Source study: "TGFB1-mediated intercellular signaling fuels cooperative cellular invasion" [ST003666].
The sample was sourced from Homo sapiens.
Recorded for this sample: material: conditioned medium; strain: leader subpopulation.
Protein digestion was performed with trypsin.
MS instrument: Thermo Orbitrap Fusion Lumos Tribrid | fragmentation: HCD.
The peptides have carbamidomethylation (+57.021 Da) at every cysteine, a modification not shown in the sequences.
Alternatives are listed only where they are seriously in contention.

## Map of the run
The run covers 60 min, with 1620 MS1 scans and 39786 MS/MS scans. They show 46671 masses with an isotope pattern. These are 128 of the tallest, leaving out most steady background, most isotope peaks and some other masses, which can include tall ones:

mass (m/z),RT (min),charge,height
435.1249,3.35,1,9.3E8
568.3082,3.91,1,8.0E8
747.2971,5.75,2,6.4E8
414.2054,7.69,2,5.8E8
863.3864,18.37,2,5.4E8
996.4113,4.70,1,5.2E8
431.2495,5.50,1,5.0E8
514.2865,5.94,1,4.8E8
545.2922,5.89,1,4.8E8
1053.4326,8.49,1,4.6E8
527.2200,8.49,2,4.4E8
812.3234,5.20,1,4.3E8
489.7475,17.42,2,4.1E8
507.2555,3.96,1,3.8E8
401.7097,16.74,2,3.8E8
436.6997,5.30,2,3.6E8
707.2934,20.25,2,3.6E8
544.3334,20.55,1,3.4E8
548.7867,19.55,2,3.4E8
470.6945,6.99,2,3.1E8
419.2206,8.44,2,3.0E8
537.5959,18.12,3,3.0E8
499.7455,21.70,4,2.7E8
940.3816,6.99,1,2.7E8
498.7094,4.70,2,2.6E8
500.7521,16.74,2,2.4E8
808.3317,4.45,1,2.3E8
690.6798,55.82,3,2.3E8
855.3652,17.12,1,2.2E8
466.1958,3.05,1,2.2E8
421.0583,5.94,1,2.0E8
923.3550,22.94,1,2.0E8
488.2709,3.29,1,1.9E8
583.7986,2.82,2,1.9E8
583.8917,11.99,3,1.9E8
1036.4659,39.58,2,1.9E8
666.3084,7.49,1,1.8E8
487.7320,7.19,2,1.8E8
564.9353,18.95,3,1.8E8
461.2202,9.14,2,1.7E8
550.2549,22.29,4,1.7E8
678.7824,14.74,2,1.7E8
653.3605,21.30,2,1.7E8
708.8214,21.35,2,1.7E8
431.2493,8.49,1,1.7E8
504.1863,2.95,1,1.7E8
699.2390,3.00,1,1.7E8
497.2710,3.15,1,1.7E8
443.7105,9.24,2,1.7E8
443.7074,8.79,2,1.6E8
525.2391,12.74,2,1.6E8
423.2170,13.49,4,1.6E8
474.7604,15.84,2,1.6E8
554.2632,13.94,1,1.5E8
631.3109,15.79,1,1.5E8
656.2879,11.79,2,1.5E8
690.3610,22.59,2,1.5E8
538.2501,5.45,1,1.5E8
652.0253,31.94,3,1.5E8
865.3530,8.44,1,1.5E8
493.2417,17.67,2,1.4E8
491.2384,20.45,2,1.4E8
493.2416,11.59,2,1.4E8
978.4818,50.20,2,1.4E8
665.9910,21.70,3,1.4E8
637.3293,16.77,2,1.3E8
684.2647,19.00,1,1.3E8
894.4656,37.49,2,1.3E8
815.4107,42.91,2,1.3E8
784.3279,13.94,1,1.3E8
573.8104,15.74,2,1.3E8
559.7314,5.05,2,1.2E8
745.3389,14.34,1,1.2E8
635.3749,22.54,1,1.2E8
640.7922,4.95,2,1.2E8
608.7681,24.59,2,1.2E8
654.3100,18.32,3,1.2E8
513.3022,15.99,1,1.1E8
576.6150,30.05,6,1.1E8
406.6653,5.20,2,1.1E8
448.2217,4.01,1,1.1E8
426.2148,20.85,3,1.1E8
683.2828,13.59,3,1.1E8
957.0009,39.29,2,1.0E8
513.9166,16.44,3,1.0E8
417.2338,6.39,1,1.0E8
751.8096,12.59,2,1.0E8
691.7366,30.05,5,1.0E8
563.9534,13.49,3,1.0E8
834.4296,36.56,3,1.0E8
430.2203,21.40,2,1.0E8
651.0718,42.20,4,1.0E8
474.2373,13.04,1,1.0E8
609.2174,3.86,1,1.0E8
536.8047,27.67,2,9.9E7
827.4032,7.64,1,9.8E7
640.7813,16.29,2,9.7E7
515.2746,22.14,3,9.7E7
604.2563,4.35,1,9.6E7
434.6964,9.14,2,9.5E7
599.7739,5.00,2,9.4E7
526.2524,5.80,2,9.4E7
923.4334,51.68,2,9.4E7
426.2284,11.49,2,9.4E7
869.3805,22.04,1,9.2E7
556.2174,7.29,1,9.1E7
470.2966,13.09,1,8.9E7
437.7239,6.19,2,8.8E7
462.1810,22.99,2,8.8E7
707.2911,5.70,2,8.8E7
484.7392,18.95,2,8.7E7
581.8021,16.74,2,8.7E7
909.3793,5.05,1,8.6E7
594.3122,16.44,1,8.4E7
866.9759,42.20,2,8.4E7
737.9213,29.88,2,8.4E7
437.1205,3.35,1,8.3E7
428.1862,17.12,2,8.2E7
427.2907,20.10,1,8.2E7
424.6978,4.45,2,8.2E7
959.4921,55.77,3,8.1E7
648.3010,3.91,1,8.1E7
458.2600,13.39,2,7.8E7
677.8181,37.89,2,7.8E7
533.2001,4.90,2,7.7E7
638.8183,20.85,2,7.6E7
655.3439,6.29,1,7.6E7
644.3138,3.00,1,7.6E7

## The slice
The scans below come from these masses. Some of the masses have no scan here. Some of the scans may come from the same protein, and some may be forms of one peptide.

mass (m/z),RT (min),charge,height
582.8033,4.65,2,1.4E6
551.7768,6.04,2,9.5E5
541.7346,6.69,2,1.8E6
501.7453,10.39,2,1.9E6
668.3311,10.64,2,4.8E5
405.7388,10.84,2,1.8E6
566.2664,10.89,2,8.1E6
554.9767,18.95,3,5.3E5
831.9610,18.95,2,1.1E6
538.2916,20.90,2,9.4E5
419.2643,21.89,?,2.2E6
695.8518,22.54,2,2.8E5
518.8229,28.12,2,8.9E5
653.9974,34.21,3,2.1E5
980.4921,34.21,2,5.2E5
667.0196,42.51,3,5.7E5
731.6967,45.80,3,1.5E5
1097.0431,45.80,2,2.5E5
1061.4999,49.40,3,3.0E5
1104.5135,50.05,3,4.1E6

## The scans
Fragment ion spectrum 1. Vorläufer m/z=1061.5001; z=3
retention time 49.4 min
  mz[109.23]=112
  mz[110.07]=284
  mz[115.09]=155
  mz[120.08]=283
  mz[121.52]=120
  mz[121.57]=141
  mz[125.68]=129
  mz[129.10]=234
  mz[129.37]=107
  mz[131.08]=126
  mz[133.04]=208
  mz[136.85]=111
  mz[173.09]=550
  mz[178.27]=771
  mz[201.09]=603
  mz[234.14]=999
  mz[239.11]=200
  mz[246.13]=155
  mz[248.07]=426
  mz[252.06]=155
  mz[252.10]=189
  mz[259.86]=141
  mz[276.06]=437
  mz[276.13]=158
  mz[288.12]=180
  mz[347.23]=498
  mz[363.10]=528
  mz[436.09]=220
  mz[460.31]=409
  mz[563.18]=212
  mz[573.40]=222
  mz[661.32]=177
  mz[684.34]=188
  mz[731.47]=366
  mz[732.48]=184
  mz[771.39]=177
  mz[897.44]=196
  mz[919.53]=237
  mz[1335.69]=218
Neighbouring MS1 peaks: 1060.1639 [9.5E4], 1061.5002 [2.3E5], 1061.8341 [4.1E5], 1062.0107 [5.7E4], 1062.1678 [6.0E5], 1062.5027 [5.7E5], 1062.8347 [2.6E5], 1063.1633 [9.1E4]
Hits:
  AESCDCLQGFQLTHSLGGGTGSGMGTLLISK [tentative, 45%]
  AESCDCLQGFQLTHSLGGGTGSGMGTLLLSK [tentative, 45%]
Leucine and isoleucine cannot be told apart here.
Source protein: Tubulin beta chain (TUBB, P07437) (or a close relative)
Labelled peaks, taking the likeliest candidate: 234.14 y2, 201.09 b2, 173.09 a2, 363.10 internal SCD, 347.23 y3, 276.06 internal CD, 248.07 internal SC, 460.31 y4, 731.47 y7, 110.07 immonium H, 120.08 immonium F, 919.53 y9, 129.10 y1-H2O, 573.40 y5, 436.09 internal CDC, 1335.69 y15, 563.18 b5, 133.04 immonium C(cam), 239.11 internal TH, 288.12 b3, 276.13 internal FQ

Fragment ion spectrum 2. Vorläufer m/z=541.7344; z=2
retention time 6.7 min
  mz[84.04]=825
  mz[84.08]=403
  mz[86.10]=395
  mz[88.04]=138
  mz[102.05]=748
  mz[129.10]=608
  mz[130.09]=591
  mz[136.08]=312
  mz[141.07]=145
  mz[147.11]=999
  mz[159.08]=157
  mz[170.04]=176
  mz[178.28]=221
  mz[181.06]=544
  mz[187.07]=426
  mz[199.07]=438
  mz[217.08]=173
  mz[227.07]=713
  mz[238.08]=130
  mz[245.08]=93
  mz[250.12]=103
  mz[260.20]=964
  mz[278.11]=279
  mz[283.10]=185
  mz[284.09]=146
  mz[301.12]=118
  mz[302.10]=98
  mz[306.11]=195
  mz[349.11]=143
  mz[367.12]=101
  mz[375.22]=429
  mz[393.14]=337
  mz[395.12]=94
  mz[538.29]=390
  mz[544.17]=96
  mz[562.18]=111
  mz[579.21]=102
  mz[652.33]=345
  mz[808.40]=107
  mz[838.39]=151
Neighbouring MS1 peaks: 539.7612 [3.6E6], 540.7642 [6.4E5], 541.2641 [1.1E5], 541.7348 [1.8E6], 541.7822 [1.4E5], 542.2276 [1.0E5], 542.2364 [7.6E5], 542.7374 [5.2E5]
Hits:
  EDNYGEDIK [confident, 98%]
Source protein: Tetratricopeptide repeat protein 14 (TTC14, Q96N46)
Labelled peaks: 147.11 y1, 260.20 y2, 84.04 immonium E-H2O, 102.05 a1, 227.07 b2-H2O, 129.10 y1-H2O, 130.09 y1-NH3, 375.22 y3, 187.07 internal GE, 84.08 immonium K-NH3, 86.10 immonium L/I, 393.14 internal DNY, 136.08 immonium Y, 278.11 internal NY, 217.08 a2, 159.08 internal GE-CO, 838.39 y7, 284.09 internal GED-H2O, 88.04 immonium D, 562.18 b5-NH3, 250.12 internal NY-CO, 579.21 b5, 302.10 internal GED, 245.08 b2

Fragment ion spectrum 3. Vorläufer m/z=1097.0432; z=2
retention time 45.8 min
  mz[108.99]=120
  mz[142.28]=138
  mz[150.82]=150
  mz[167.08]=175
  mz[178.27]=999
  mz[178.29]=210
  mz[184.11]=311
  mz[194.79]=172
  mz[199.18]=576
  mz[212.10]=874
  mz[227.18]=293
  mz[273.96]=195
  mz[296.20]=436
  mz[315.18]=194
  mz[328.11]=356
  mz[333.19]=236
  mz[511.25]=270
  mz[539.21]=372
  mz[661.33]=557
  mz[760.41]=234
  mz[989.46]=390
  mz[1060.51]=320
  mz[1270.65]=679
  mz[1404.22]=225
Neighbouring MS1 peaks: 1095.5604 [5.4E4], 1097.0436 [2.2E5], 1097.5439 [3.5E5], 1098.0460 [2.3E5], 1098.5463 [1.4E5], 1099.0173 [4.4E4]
Hits:
  LLSAPNPDDPLANDVAEQWK [fairly confident, 90%]
Source protein: Ubiquitin-conjugating enzyme E2 N (UBE2N, P61088)
Labelled peaks: 212.10 internal PN, 1270.65 y11, 199.18 a2, 661.33 y5, 296.20 b3-H2O, 989.46 y8, 539.21 internal PNPDD, 328.11 internal PDD, 1060.51 y9, 184.11 internal PN-CO, 227.18 b2, 511.25 internal PLAND, 333.19 y2, 760.41 y6

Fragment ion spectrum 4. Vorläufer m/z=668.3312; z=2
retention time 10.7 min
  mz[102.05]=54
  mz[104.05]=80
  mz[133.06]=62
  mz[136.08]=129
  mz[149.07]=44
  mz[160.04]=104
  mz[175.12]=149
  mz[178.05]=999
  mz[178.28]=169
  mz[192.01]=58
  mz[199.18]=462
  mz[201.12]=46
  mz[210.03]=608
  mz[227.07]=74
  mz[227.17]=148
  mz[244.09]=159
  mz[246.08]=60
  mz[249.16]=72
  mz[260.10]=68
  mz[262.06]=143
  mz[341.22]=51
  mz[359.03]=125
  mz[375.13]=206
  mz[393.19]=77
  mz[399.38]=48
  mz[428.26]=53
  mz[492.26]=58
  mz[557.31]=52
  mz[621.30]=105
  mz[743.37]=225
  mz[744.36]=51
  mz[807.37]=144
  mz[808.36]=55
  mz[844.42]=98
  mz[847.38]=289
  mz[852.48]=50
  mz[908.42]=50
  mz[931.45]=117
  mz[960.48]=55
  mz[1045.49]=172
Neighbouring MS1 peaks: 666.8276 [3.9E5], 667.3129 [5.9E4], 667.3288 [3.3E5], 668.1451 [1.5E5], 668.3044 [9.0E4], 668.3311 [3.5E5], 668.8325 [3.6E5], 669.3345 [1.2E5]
Hits:
  LINSTGEEVAM[Oxidation]R [confident, 99%]
Source protein: Prelamin-A/C (LMNA, P02545)
Labelled peaks: 199.18 a2, 743.37 y7-CH4SO, 1045.49 y10-CH4SO, 175.12 y1, 227.17 b2, 807.37 y7, 931.45 y9-CH4SO, 621.30 y5, 104.05 immonium M, 393.19 y3, 492.26 y4, 102.05 immonium E, 428.26 y4-CH4SO, 341.22 b3, 908.42 y8

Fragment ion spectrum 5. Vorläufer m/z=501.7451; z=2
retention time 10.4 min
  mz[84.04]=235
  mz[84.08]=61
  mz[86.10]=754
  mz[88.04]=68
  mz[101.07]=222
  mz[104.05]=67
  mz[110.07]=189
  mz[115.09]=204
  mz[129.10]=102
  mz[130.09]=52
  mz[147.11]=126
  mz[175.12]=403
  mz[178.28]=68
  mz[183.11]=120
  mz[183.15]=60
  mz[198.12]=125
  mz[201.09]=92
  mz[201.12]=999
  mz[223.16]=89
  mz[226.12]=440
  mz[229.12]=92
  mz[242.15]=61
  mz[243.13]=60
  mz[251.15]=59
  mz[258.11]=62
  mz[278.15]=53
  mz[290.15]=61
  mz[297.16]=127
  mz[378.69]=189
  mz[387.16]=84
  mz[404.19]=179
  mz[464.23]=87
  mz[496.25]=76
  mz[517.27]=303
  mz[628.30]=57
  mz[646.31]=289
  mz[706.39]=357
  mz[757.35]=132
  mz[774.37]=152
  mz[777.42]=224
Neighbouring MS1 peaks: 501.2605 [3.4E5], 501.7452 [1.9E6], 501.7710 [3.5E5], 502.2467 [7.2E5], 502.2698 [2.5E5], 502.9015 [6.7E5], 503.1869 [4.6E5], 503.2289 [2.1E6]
Hits:
  DLQELNDR [confident, 99%]
Source protein: Prelamin-A/C (LMNA, P02545)
Labelled peaks: 201.12 a2, 86.10 immonium L/I, 175.12 y1, 517.27 y4, 646.31 y5, 84.04 immonium E-H2O, 101.07 immonium Q, 378.69 y6-H2O²⁺, 404.19 y3, 774.37 y6, 757.35 y6-NH3, 229.12 b2, 387.16 y3-NH3, 88.04 a1, 258.11 internal QE, 290.15 y2, 242.15 internal LQ, 243.13 internal EL, 628.30 y5-H2O

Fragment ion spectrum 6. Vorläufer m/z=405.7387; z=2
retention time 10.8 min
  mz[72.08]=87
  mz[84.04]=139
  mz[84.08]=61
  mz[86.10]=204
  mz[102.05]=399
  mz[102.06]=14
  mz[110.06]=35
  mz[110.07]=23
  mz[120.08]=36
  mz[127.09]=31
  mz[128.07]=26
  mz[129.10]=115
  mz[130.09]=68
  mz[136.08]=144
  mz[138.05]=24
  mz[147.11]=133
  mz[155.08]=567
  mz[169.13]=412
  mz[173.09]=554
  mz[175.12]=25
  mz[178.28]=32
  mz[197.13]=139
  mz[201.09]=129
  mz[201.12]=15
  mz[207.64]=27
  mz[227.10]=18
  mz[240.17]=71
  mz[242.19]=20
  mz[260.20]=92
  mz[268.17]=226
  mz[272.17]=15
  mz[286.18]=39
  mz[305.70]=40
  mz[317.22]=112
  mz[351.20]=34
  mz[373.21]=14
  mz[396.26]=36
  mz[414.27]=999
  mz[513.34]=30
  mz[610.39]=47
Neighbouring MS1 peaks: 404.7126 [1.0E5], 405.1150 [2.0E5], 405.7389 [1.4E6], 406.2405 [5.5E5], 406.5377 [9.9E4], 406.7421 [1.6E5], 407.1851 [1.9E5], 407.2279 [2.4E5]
Hits:
  AEPVPGIK [confident, 99%]
Source protein: Ubiquitin-conjugating enzyme E2 N (UBE2N, P61088) (or a close relative)
Labelled peaks: 414.27 y4, 155.08 internal PG, 173.09 a2, 169.13 internal PV-CO, 102.05 immonium E, 268.17 internal PGI, 86.10 immonium L/I, 197.13 internal PV, 84.04 immonium E-H2O, 147.11 y1, 201.09 b2, 129.10 y1-H2O, 317.22 y3, 260.20 y2, 72.08 immonium V, 130.09 y1-NH3, 84.08 immonium K-NH3, 610.39 y6, 305.70 y6²⁺, 396.26 y4-H2O, 351.20 internal PVPG, 127.09 internal PG-CO, 513.34 y5, 207.64 y4²⁺, 242.19 y2-H2O, 227.10 internal EP

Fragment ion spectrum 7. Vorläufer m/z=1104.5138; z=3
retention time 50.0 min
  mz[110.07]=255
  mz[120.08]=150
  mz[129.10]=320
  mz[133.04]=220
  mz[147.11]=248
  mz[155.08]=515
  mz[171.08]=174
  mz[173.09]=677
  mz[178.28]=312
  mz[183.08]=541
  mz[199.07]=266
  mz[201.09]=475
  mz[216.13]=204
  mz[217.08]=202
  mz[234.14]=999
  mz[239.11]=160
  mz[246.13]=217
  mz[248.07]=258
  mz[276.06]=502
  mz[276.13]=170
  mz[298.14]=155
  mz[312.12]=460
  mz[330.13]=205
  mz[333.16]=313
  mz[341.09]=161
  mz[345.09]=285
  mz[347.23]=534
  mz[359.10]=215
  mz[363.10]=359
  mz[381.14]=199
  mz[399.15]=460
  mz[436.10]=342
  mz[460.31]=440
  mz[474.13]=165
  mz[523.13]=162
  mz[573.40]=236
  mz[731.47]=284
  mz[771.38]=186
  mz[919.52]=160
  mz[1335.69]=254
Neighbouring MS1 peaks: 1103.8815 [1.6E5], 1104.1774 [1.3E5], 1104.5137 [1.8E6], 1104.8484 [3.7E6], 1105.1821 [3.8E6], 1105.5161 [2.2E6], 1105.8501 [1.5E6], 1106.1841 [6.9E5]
Hits:
  EAESCDCLQGFQLTHSLGGGTGSGMGTLLISK [tentative, 55%]
  EAESCDCLQGFQLTHSLGGGTGSGMGTLLLSK [doubtful, 35%]
Leucine and isoleucine cannot be told apart here.
Source protein: Tubulin beta chain (TUBB, P07437) (or a close relative)
Labelled peaks, taking the likeliest candidate: 234.14 y2, 173.09 a2, 183.08 b2-H2O, 347.23 y3, 276.06 internal CD, 201.09 b2, 312.12 b3-H2O, 399.15 b4-H2O, 460.31 y4, 363.10 internal SCD, 436.10 internal CDC, 129.10 y1-H2O, 333.16 internal QGF, 345.09 internal SCD-H2O, 731.47 y7, 199.07 internal ES-H2O, 248.07 internal SC, 110.07 immonium H, 1335.69 y15, 147.11 y1, 573.40 y5, 133.04 immonium C(cam), 330.13 b3, 216.13 y2-H2O, 217.08 internal ES, 276.13 internal FQ, 523.13 internal SCDC, 239.11 internal TH, 919.52 y9, 120.08 immonium F

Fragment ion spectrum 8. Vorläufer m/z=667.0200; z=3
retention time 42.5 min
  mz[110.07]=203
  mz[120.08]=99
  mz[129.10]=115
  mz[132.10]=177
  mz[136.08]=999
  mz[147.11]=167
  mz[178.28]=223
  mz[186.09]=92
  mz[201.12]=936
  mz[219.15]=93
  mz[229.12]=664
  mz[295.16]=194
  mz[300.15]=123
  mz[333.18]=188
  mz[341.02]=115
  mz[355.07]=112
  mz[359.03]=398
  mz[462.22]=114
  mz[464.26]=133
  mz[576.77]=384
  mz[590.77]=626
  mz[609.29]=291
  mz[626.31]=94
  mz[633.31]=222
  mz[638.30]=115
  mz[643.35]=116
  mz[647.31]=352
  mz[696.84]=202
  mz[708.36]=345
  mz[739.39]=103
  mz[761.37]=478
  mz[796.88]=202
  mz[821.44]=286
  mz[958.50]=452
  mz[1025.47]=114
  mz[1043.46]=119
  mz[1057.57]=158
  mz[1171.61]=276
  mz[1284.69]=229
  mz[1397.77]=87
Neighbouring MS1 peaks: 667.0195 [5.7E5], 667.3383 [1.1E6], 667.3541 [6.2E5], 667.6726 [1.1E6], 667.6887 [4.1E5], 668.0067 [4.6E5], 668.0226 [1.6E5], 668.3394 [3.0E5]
Hits:
  VEANSTLLNVHIVFEGEK [confident, 99%]
Source protein: Cysteine and histidine-rich domain-containing protein 1 (CHORDC1, Q9UHD1)
Labelled peaks: 201.12 a2, 229.12 b2, 958.50 y8, 708.36 y6, 609.29 y5, 821.44 y7, 1171.61 y10, 1284.69 y11, 110.07 immonium H, 333.18 y3, 147.11 y1, 1057.57 y9, 464.26 internal LNVH, 300.15 b3, 129.10 y1-H2O, 462.22 y4, 120.08 immonium F, 186.09 internal AN, 1397.77 y12

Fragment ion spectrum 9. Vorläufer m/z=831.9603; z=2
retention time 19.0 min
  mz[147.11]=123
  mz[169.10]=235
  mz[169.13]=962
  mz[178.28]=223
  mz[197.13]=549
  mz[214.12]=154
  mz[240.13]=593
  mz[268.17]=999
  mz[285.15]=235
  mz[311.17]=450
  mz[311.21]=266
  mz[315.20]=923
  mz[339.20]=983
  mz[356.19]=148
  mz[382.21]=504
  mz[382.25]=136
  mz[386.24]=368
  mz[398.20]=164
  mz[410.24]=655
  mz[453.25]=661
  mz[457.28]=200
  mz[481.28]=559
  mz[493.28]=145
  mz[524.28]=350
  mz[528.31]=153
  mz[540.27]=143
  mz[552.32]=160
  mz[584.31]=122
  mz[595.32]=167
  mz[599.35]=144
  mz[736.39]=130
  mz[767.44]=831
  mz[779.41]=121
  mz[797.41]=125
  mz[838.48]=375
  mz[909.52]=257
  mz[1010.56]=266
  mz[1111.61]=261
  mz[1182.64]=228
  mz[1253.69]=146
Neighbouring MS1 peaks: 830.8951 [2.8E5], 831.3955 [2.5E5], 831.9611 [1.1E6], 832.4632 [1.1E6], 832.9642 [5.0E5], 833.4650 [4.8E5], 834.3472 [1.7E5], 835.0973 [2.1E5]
Hits:
  AAPVAAATTAAPAAAAAPAK [confident, 99%]
Source protein: Large ribosomal subunit protein uL10 (RPLP0, P05388)
Labelled peaks: 268.17 internal APV, 339.20 b4, 169.13 internal PV-CO, 315.20 y3, 767.44 y9, 453.25 internal PAAAAA, 410.24 b5, 240.13 b3, 481.28 b6, 197.13 internal PV, 382.21 internal PAAAA, 311.17 internal AAPA, 838.48 y10, 386.24 y4, 311.21 a4, 1010.56 y12, 1111.61 y13, 909.52 y11, 285.15 internal AAAA, 169.10 internal AP, 1182.64 y14, 457.28 y5, 552.32 b7, 214.12 internal AAA, 528.31 y6, 1253.69 y15, 599.35 y7, 736.39 b9-H2O, 147.11 y1

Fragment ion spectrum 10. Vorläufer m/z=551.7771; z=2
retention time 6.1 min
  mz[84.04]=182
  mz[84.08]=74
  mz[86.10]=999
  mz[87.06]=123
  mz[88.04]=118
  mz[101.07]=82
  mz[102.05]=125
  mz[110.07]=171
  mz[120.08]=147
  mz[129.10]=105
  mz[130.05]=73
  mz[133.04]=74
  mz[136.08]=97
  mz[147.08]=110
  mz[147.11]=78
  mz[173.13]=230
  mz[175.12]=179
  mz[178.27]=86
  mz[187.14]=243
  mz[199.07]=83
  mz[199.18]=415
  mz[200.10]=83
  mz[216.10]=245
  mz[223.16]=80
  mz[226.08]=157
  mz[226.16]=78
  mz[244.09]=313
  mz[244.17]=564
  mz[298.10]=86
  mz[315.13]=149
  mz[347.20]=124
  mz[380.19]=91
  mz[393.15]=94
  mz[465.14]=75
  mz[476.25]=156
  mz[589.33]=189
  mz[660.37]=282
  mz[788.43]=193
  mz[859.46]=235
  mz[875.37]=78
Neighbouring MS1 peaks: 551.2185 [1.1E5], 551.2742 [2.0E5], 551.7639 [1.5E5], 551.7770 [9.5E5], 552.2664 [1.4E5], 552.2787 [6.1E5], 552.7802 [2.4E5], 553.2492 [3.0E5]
Hits:
  NEAQAIETAR [confident, 99%]
Source protein: Ubiquitin-conjugating enzyme E2 N (UBE2N, P61088) (or a close relative)
Labelled peaks: 86.10 immonium L/I, 244.09 b2, 660.37 y6, 216.10 a2, 859.46 y8, 788.43 y7, 589.33 y5, 84.04 immonium E-H2O, 175.12 y1, 226.08 b2-H2O, 476.25 y4, 315.13 b3, 102.05 immonium E, 347.20 y3, 87.06 a1, 298.10 b3-NH3, 200.10 internal AQ, 101.07 immonium Q

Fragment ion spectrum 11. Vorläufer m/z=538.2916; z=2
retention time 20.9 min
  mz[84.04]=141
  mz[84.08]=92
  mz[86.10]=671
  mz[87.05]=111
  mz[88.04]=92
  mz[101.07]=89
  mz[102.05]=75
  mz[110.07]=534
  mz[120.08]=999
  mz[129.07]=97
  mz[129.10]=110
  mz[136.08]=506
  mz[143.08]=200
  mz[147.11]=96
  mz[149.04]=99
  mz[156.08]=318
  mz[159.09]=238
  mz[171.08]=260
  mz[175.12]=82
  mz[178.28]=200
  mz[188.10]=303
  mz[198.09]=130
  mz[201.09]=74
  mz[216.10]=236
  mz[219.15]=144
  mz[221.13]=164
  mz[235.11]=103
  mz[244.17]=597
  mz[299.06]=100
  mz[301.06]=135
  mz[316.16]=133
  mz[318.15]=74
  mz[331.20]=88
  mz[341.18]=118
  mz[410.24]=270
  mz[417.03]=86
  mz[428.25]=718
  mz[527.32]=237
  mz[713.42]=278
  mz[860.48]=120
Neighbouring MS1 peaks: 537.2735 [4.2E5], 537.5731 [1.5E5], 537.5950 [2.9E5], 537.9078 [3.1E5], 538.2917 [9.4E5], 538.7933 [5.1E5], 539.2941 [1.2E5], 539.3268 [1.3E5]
Hits:
  NTFSVVPSPK [confident, 99%]
Source protein: Tubulin beta chain (TUBB, P07437) (or a close relative)
Labelled peaks: 120.08 immonium F, 428.25 y4, 244.17 y2, 188.10 a2, 713.42 y7, 410.24 y4-H2O, 527.32 y5, 216.10 b2, 198.09 b2-H2O, 860.48 y8, 87.05 a1, 129.10 y1-H2O, 235.11 internal FS, 147.11 y1, 84.08 immonium K-NH3, 331.20 y3

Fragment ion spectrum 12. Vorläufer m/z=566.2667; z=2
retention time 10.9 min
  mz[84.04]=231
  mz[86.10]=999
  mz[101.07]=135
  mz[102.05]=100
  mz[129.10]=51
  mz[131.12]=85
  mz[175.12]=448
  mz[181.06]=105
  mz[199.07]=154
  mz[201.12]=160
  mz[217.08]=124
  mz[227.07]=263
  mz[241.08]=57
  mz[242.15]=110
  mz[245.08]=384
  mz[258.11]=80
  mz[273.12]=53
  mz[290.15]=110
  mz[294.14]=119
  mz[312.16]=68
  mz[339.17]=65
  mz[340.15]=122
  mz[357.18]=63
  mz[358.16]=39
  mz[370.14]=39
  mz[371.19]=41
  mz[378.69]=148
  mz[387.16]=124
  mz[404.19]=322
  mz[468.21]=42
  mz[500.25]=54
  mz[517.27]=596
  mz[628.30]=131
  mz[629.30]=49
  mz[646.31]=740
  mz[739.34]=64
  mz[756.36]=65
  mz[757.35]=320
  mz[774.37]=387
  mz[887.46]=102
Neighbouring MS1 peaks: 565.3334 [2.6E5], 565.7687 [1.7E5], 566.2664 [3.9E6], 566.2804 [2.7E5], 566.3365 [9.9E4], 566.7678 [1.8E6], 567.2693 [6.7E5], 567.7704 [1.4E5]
Relative to scan 5, this peptide measures about 129.04 Da heavier. Recurring here: scan 5's y1, y2, y3, y4, y5 and y6. Moved by the same mass: scan 5's b2 to 358.16 (b3 here).
Hits:
  EDLQELNDR [confident, 99%]
Source protein: Prelamin-A/C (LMNA, P02545)
Labelled peaks: 86.10 immonium L/I, 646.31 y5, 517.27 y4, 175.12 y1, 774.37 y6, 245.08 b2, 404.19 y3, 757.35 y6-NH3, 227.07 b2-H2O, 84.04 immonium E-H2O, 378.69 y6-H2O²⁺, 101.07 immonium Q, 628.30 y5-H2O, 387.16 y3-NH3, 217.08 a2, 340.15 b3-H2O, 290.15 y2, 242.15 internal LQ, 887.46 y7, 102.05 a1, 258.11 internal QE, 756.36 y6-H2O, 357.18 internal DLQ, 500.25 y4-NH3, 273.12 y2-NH3, 468.21 b4-H2O, 371.19 internal LQE, 358.16 b3

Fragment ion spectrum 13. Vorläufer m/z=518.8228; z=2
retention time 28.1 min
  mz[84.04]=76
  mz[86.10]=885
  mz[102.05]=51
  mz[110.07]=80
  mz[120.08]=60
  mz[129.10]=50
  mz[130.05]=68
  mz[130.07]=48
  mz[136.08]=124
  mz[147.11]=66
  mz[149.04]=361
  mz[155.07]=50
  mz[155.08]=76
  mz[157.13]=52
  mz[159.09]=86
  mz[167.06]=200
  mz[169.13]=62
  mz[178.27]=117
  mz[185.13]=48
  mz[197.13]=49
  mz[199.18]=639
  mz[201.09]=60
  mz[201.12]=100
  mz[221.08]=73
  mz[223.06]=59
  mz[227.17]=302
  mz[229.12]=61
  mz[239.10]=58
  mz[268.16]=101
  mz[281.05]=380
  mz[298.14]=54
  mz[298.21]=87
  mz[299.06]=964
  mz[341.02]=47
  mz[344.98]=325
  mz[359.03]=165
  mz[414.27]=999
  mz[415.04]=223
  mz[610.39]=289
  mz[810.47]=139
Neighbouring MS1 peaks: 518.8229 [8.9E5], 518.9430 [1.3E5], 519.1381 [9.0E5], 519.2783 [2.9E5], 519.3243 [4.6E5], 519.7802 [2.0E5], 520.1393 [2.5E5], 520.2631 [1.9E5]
Against scan 6, this peptide measures about 226.17 Da heavier. Shared peaks include scan 6's y1, y4 and y6.
Hits:
  LLAEPVPGIK [confident, 99%]
Source protein: Ubiquitin-conjugating enzyme E2 N (UBE2N, P61088) (or a close relative)
Labelled peaks: 414.27 y4, 86.10 immonium L/I, 199.18 a2, 227.17 b2, 610.39 y6, 810.47 y8, 268.16 internal PGI, 298.21 b3, 84.04 immonium E-H2O, 155.08 internal PG, 147.11 y1, 169.13 internal PV-CO, 201.09 internal AE, 298.14 internal AEP, 157.13 internal LA-CO, 102.05 immonium E, 129.10 y1-H2O, 197.13 internal PV, 185.13 internal LA

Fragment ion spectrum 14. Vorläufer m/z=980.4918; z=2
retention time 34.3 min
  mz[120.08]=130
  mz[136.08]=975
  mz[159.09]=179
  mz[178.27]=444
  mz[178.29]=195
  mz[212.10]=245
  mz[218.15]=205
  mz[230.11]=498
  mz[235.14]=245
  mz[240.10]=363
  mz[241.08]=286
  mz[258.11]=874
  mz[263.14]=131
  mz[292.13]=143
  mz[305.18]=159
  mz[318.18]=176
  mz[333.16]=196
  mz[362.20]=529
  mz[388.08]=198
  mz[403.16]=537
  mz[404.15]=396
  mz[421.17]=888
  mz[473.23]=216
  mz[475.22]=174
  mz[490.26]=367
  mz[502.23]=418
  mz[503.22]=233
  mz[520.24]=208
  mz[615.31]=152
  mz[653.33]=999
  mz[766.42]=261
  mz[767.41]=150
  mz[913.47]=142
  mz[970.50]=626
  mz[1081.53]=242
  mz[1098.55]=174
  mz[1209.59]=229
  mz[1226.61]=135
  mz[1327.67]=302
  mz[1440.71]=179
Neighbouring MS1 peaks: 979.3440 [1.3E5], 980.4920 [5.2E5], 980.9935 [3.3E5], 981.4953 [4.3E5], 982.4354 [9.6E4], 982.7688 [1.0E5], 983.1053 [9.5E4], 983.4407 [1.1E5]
Hits:
  QEYVLTQQGFIYQGSAK [confident, 99%]
Source protein: Protein-glutamine gamma-glutamyltransferase 2 (TGM2, P21980)
Labelled peaks: 653.33 y6, 136.08 immonium Y, 421.17 b3, 258.11 b2, 970.50 y9, 403.16 b3-H2O, 362.20 y4, 230.11 a2, 502.23 b4-H2O, 404.15 b3-NH3, 490.26 y5, 240.10 b2-H2O, 1327.67 y12, 241.08 b2-NH3, 766.42 y7, 235.14 internal YV-CO, 1081.53 y10-NH3, 503.22 b4-NH3, 1209.59 y11-NH3, 473.23 y5-NH3, 520.24 b4, 218.15 y2, 333.16 internal QGF, 318.18 internal GFI, 1098.55 y10, 305.18 y3, 615.31 b5-H2O, 292.13 internal YQ, 913.47 y8, 1226.61 y11, 263.14 internal YV, 120.08 immonium F

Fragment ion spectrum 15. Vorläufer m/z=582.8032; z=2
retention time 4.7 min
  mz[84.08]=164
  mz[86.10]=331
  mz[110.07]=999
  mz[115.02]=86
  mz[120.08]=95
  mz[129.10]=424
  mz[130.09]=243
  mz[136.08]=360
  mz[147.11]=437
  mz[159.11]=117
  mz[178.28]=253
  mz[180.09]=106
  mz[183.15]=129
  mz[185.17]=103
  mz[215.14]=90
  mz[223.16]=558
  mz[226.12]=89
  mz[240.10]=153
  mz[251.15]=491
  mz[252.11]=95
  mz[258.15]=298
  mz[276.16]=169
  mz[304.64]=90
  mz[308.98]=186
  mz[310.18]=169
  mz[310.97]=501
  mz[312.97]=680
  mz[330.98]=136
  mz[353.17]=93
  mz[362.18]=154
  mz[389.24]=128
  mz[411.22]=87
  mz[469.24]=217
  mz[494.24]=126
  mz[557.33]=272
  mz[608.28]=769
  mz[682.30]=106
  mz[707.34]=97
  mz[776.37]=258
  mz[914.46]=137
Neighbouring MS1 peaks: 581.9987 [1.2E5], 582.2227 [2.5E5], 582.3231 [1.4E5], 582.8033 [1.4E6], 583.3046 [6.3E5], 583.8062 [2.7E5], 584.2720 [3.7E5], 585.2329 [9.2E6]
Hits:
  HLENNPALEK [confident, 99%]
Source protein: Large ribosomal subunit protein uL10 (RPLP0, P05388) (or a close relative)
Labelled peaks: 110.07 immonium H, 608.28 b5, 223.16 a2, 251.15 b2, 147.11 y1, 129.10 y1-H2O, 86.10 immonium L/I, 258.15 y2-H2O, 557.33 y5, 776.37 b7, 130.09 y1-NH3, 276.16 y2, 84.08 immonium K-NH3, 362.18 b3-H2O, 914.46 y8, 389.24 y3, 494.24 b4, 353.17 b6²⁺, 304.64 b5²⁺, 411.22 internal PALE

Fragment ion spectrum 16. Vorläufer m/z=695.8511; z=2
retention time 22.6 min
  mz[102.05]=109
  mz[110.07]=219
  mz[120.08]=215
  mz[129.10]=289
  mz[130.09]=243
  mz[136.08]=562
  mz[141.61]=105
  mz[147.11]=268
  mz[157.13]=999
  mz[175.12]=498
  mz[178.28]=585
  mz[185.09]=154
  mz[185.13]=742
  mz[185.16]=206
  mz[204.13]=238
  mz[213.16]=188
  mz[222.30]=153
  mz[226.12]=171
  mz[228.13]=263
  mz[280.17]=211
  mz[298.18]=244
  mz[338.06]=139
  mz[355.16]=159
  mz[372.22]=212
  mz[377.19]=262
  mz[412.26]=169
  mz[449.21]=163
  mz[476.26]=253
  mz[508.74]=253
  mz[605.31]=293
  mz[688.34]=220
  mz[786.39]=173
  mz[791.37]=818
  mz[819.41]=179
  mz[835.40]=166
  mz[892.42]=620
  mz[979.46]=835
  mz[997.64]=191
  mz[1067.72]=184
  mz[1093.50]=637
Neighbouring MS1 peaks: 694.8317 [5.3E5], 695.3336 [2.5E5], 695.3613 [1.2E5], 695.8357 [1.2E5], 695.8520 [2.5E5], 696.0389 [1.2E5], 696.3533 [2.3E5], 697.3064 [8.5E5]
Hits:
  ALINSTGEEVAMR [confident, 99%]
Source protein: Prelamin-A/C (LMNA, P02545)
Labelled peaks: 157.13 a2, 979.46 y9, 791.37 y7, 185.13 b2, 1093.50 y10, 892.42 y8, 175.12 y1, 605.31 y5, 228.13 internal IN, 377.19 y3, 476.26 y4, 786.39 b8, 412.26 b4, 102.05 immonium E

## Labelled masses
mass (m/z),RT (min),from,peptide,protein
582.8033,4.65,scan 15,HLENNPALEK,RPLP0 (or a close relative)
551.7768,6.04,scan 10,NEAQAIETAR,UBE2N (or a close relative)
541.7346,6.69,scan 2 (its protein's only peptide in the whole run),EDNYGEDIK,TTC14 (rests on one peptide)
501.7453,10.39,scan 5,DLQELNDR,LMNA
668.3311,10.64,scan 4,LINSTGEEVAM[Oxidation]R,LMNA
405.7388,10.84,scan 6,AEPVPGIK,UBE2N (or a close relative)
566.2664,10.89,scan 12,EDLQELNDR,LMNA
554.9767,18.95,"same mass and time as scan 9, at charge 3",AAPVAAATTAAPAAAAAPAK,RPLP0
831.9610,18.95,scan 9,AAPVAAATTAAPAAAAAPAK,RPLP0
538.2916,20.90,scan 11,NTFSVVPSPK,TUBB (or a close relative)
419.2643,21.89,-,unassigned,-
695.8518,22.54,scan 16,ALINSTGEEVAMR,LMNA
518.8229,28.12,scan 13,LLAEPVPGIK,UBE2N (or a close relative)
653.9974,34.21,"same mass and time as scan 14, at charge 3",QEYVLTQQGFIYQGSAK,TGM2
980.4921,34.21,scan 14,QEYVLTQQGFIYQGSAK,TGM2
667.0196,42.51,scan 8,VEANSTLLNVHIVFEGEK,CHORDC1
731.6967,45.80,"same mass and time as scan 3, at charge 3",LLSAPNPDDPLANDVAEQWK,UBE2N
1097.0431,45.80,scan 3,LLSAPNPDDPLANDVAEQWK,UBE2N
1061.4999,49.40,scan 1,AESCDCLQGFQLTHSLGGGTGSGMGTLLISK (I or L uncertain),TUBB (or a close relative)
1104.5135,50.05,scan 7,EAESCDCLQGFQLTHSLGGGTGSGMGTLLISK (I or L uncertain),TUBB (or a close relative)

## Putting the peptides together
- Scans 1, 7 and 11: 3 peptides of Tubulin beta chain (TUBB, P07437). These scans cover residues 123-154 and 165-174 of its 444 residues. Each could also come from a close relative.
- Scans 3, 6, 10 and 13: 4 peptides of Ubiquitin-conjugating enzyme E2 N (UBE2N, P61088). These scans cover residues 15-24, 111-130 and 132-141 of its 152 residues. 3 of the peptides could also come from a close relative.
- Scans 4, 5, 12 and 16: 4 peptides of Prelamin-A/C (LMNA, P02545). These scans cover residues 33-41 and 529-541 of its 664 residues.
- Scans 9 and 15: 2 peptides of Large ribosomal subunit protein uL10 (RPLP0, P05388). These scans cover residues 68-77 and 278-297 of its 317 residues. 1 of the peptides could also come from a close relative.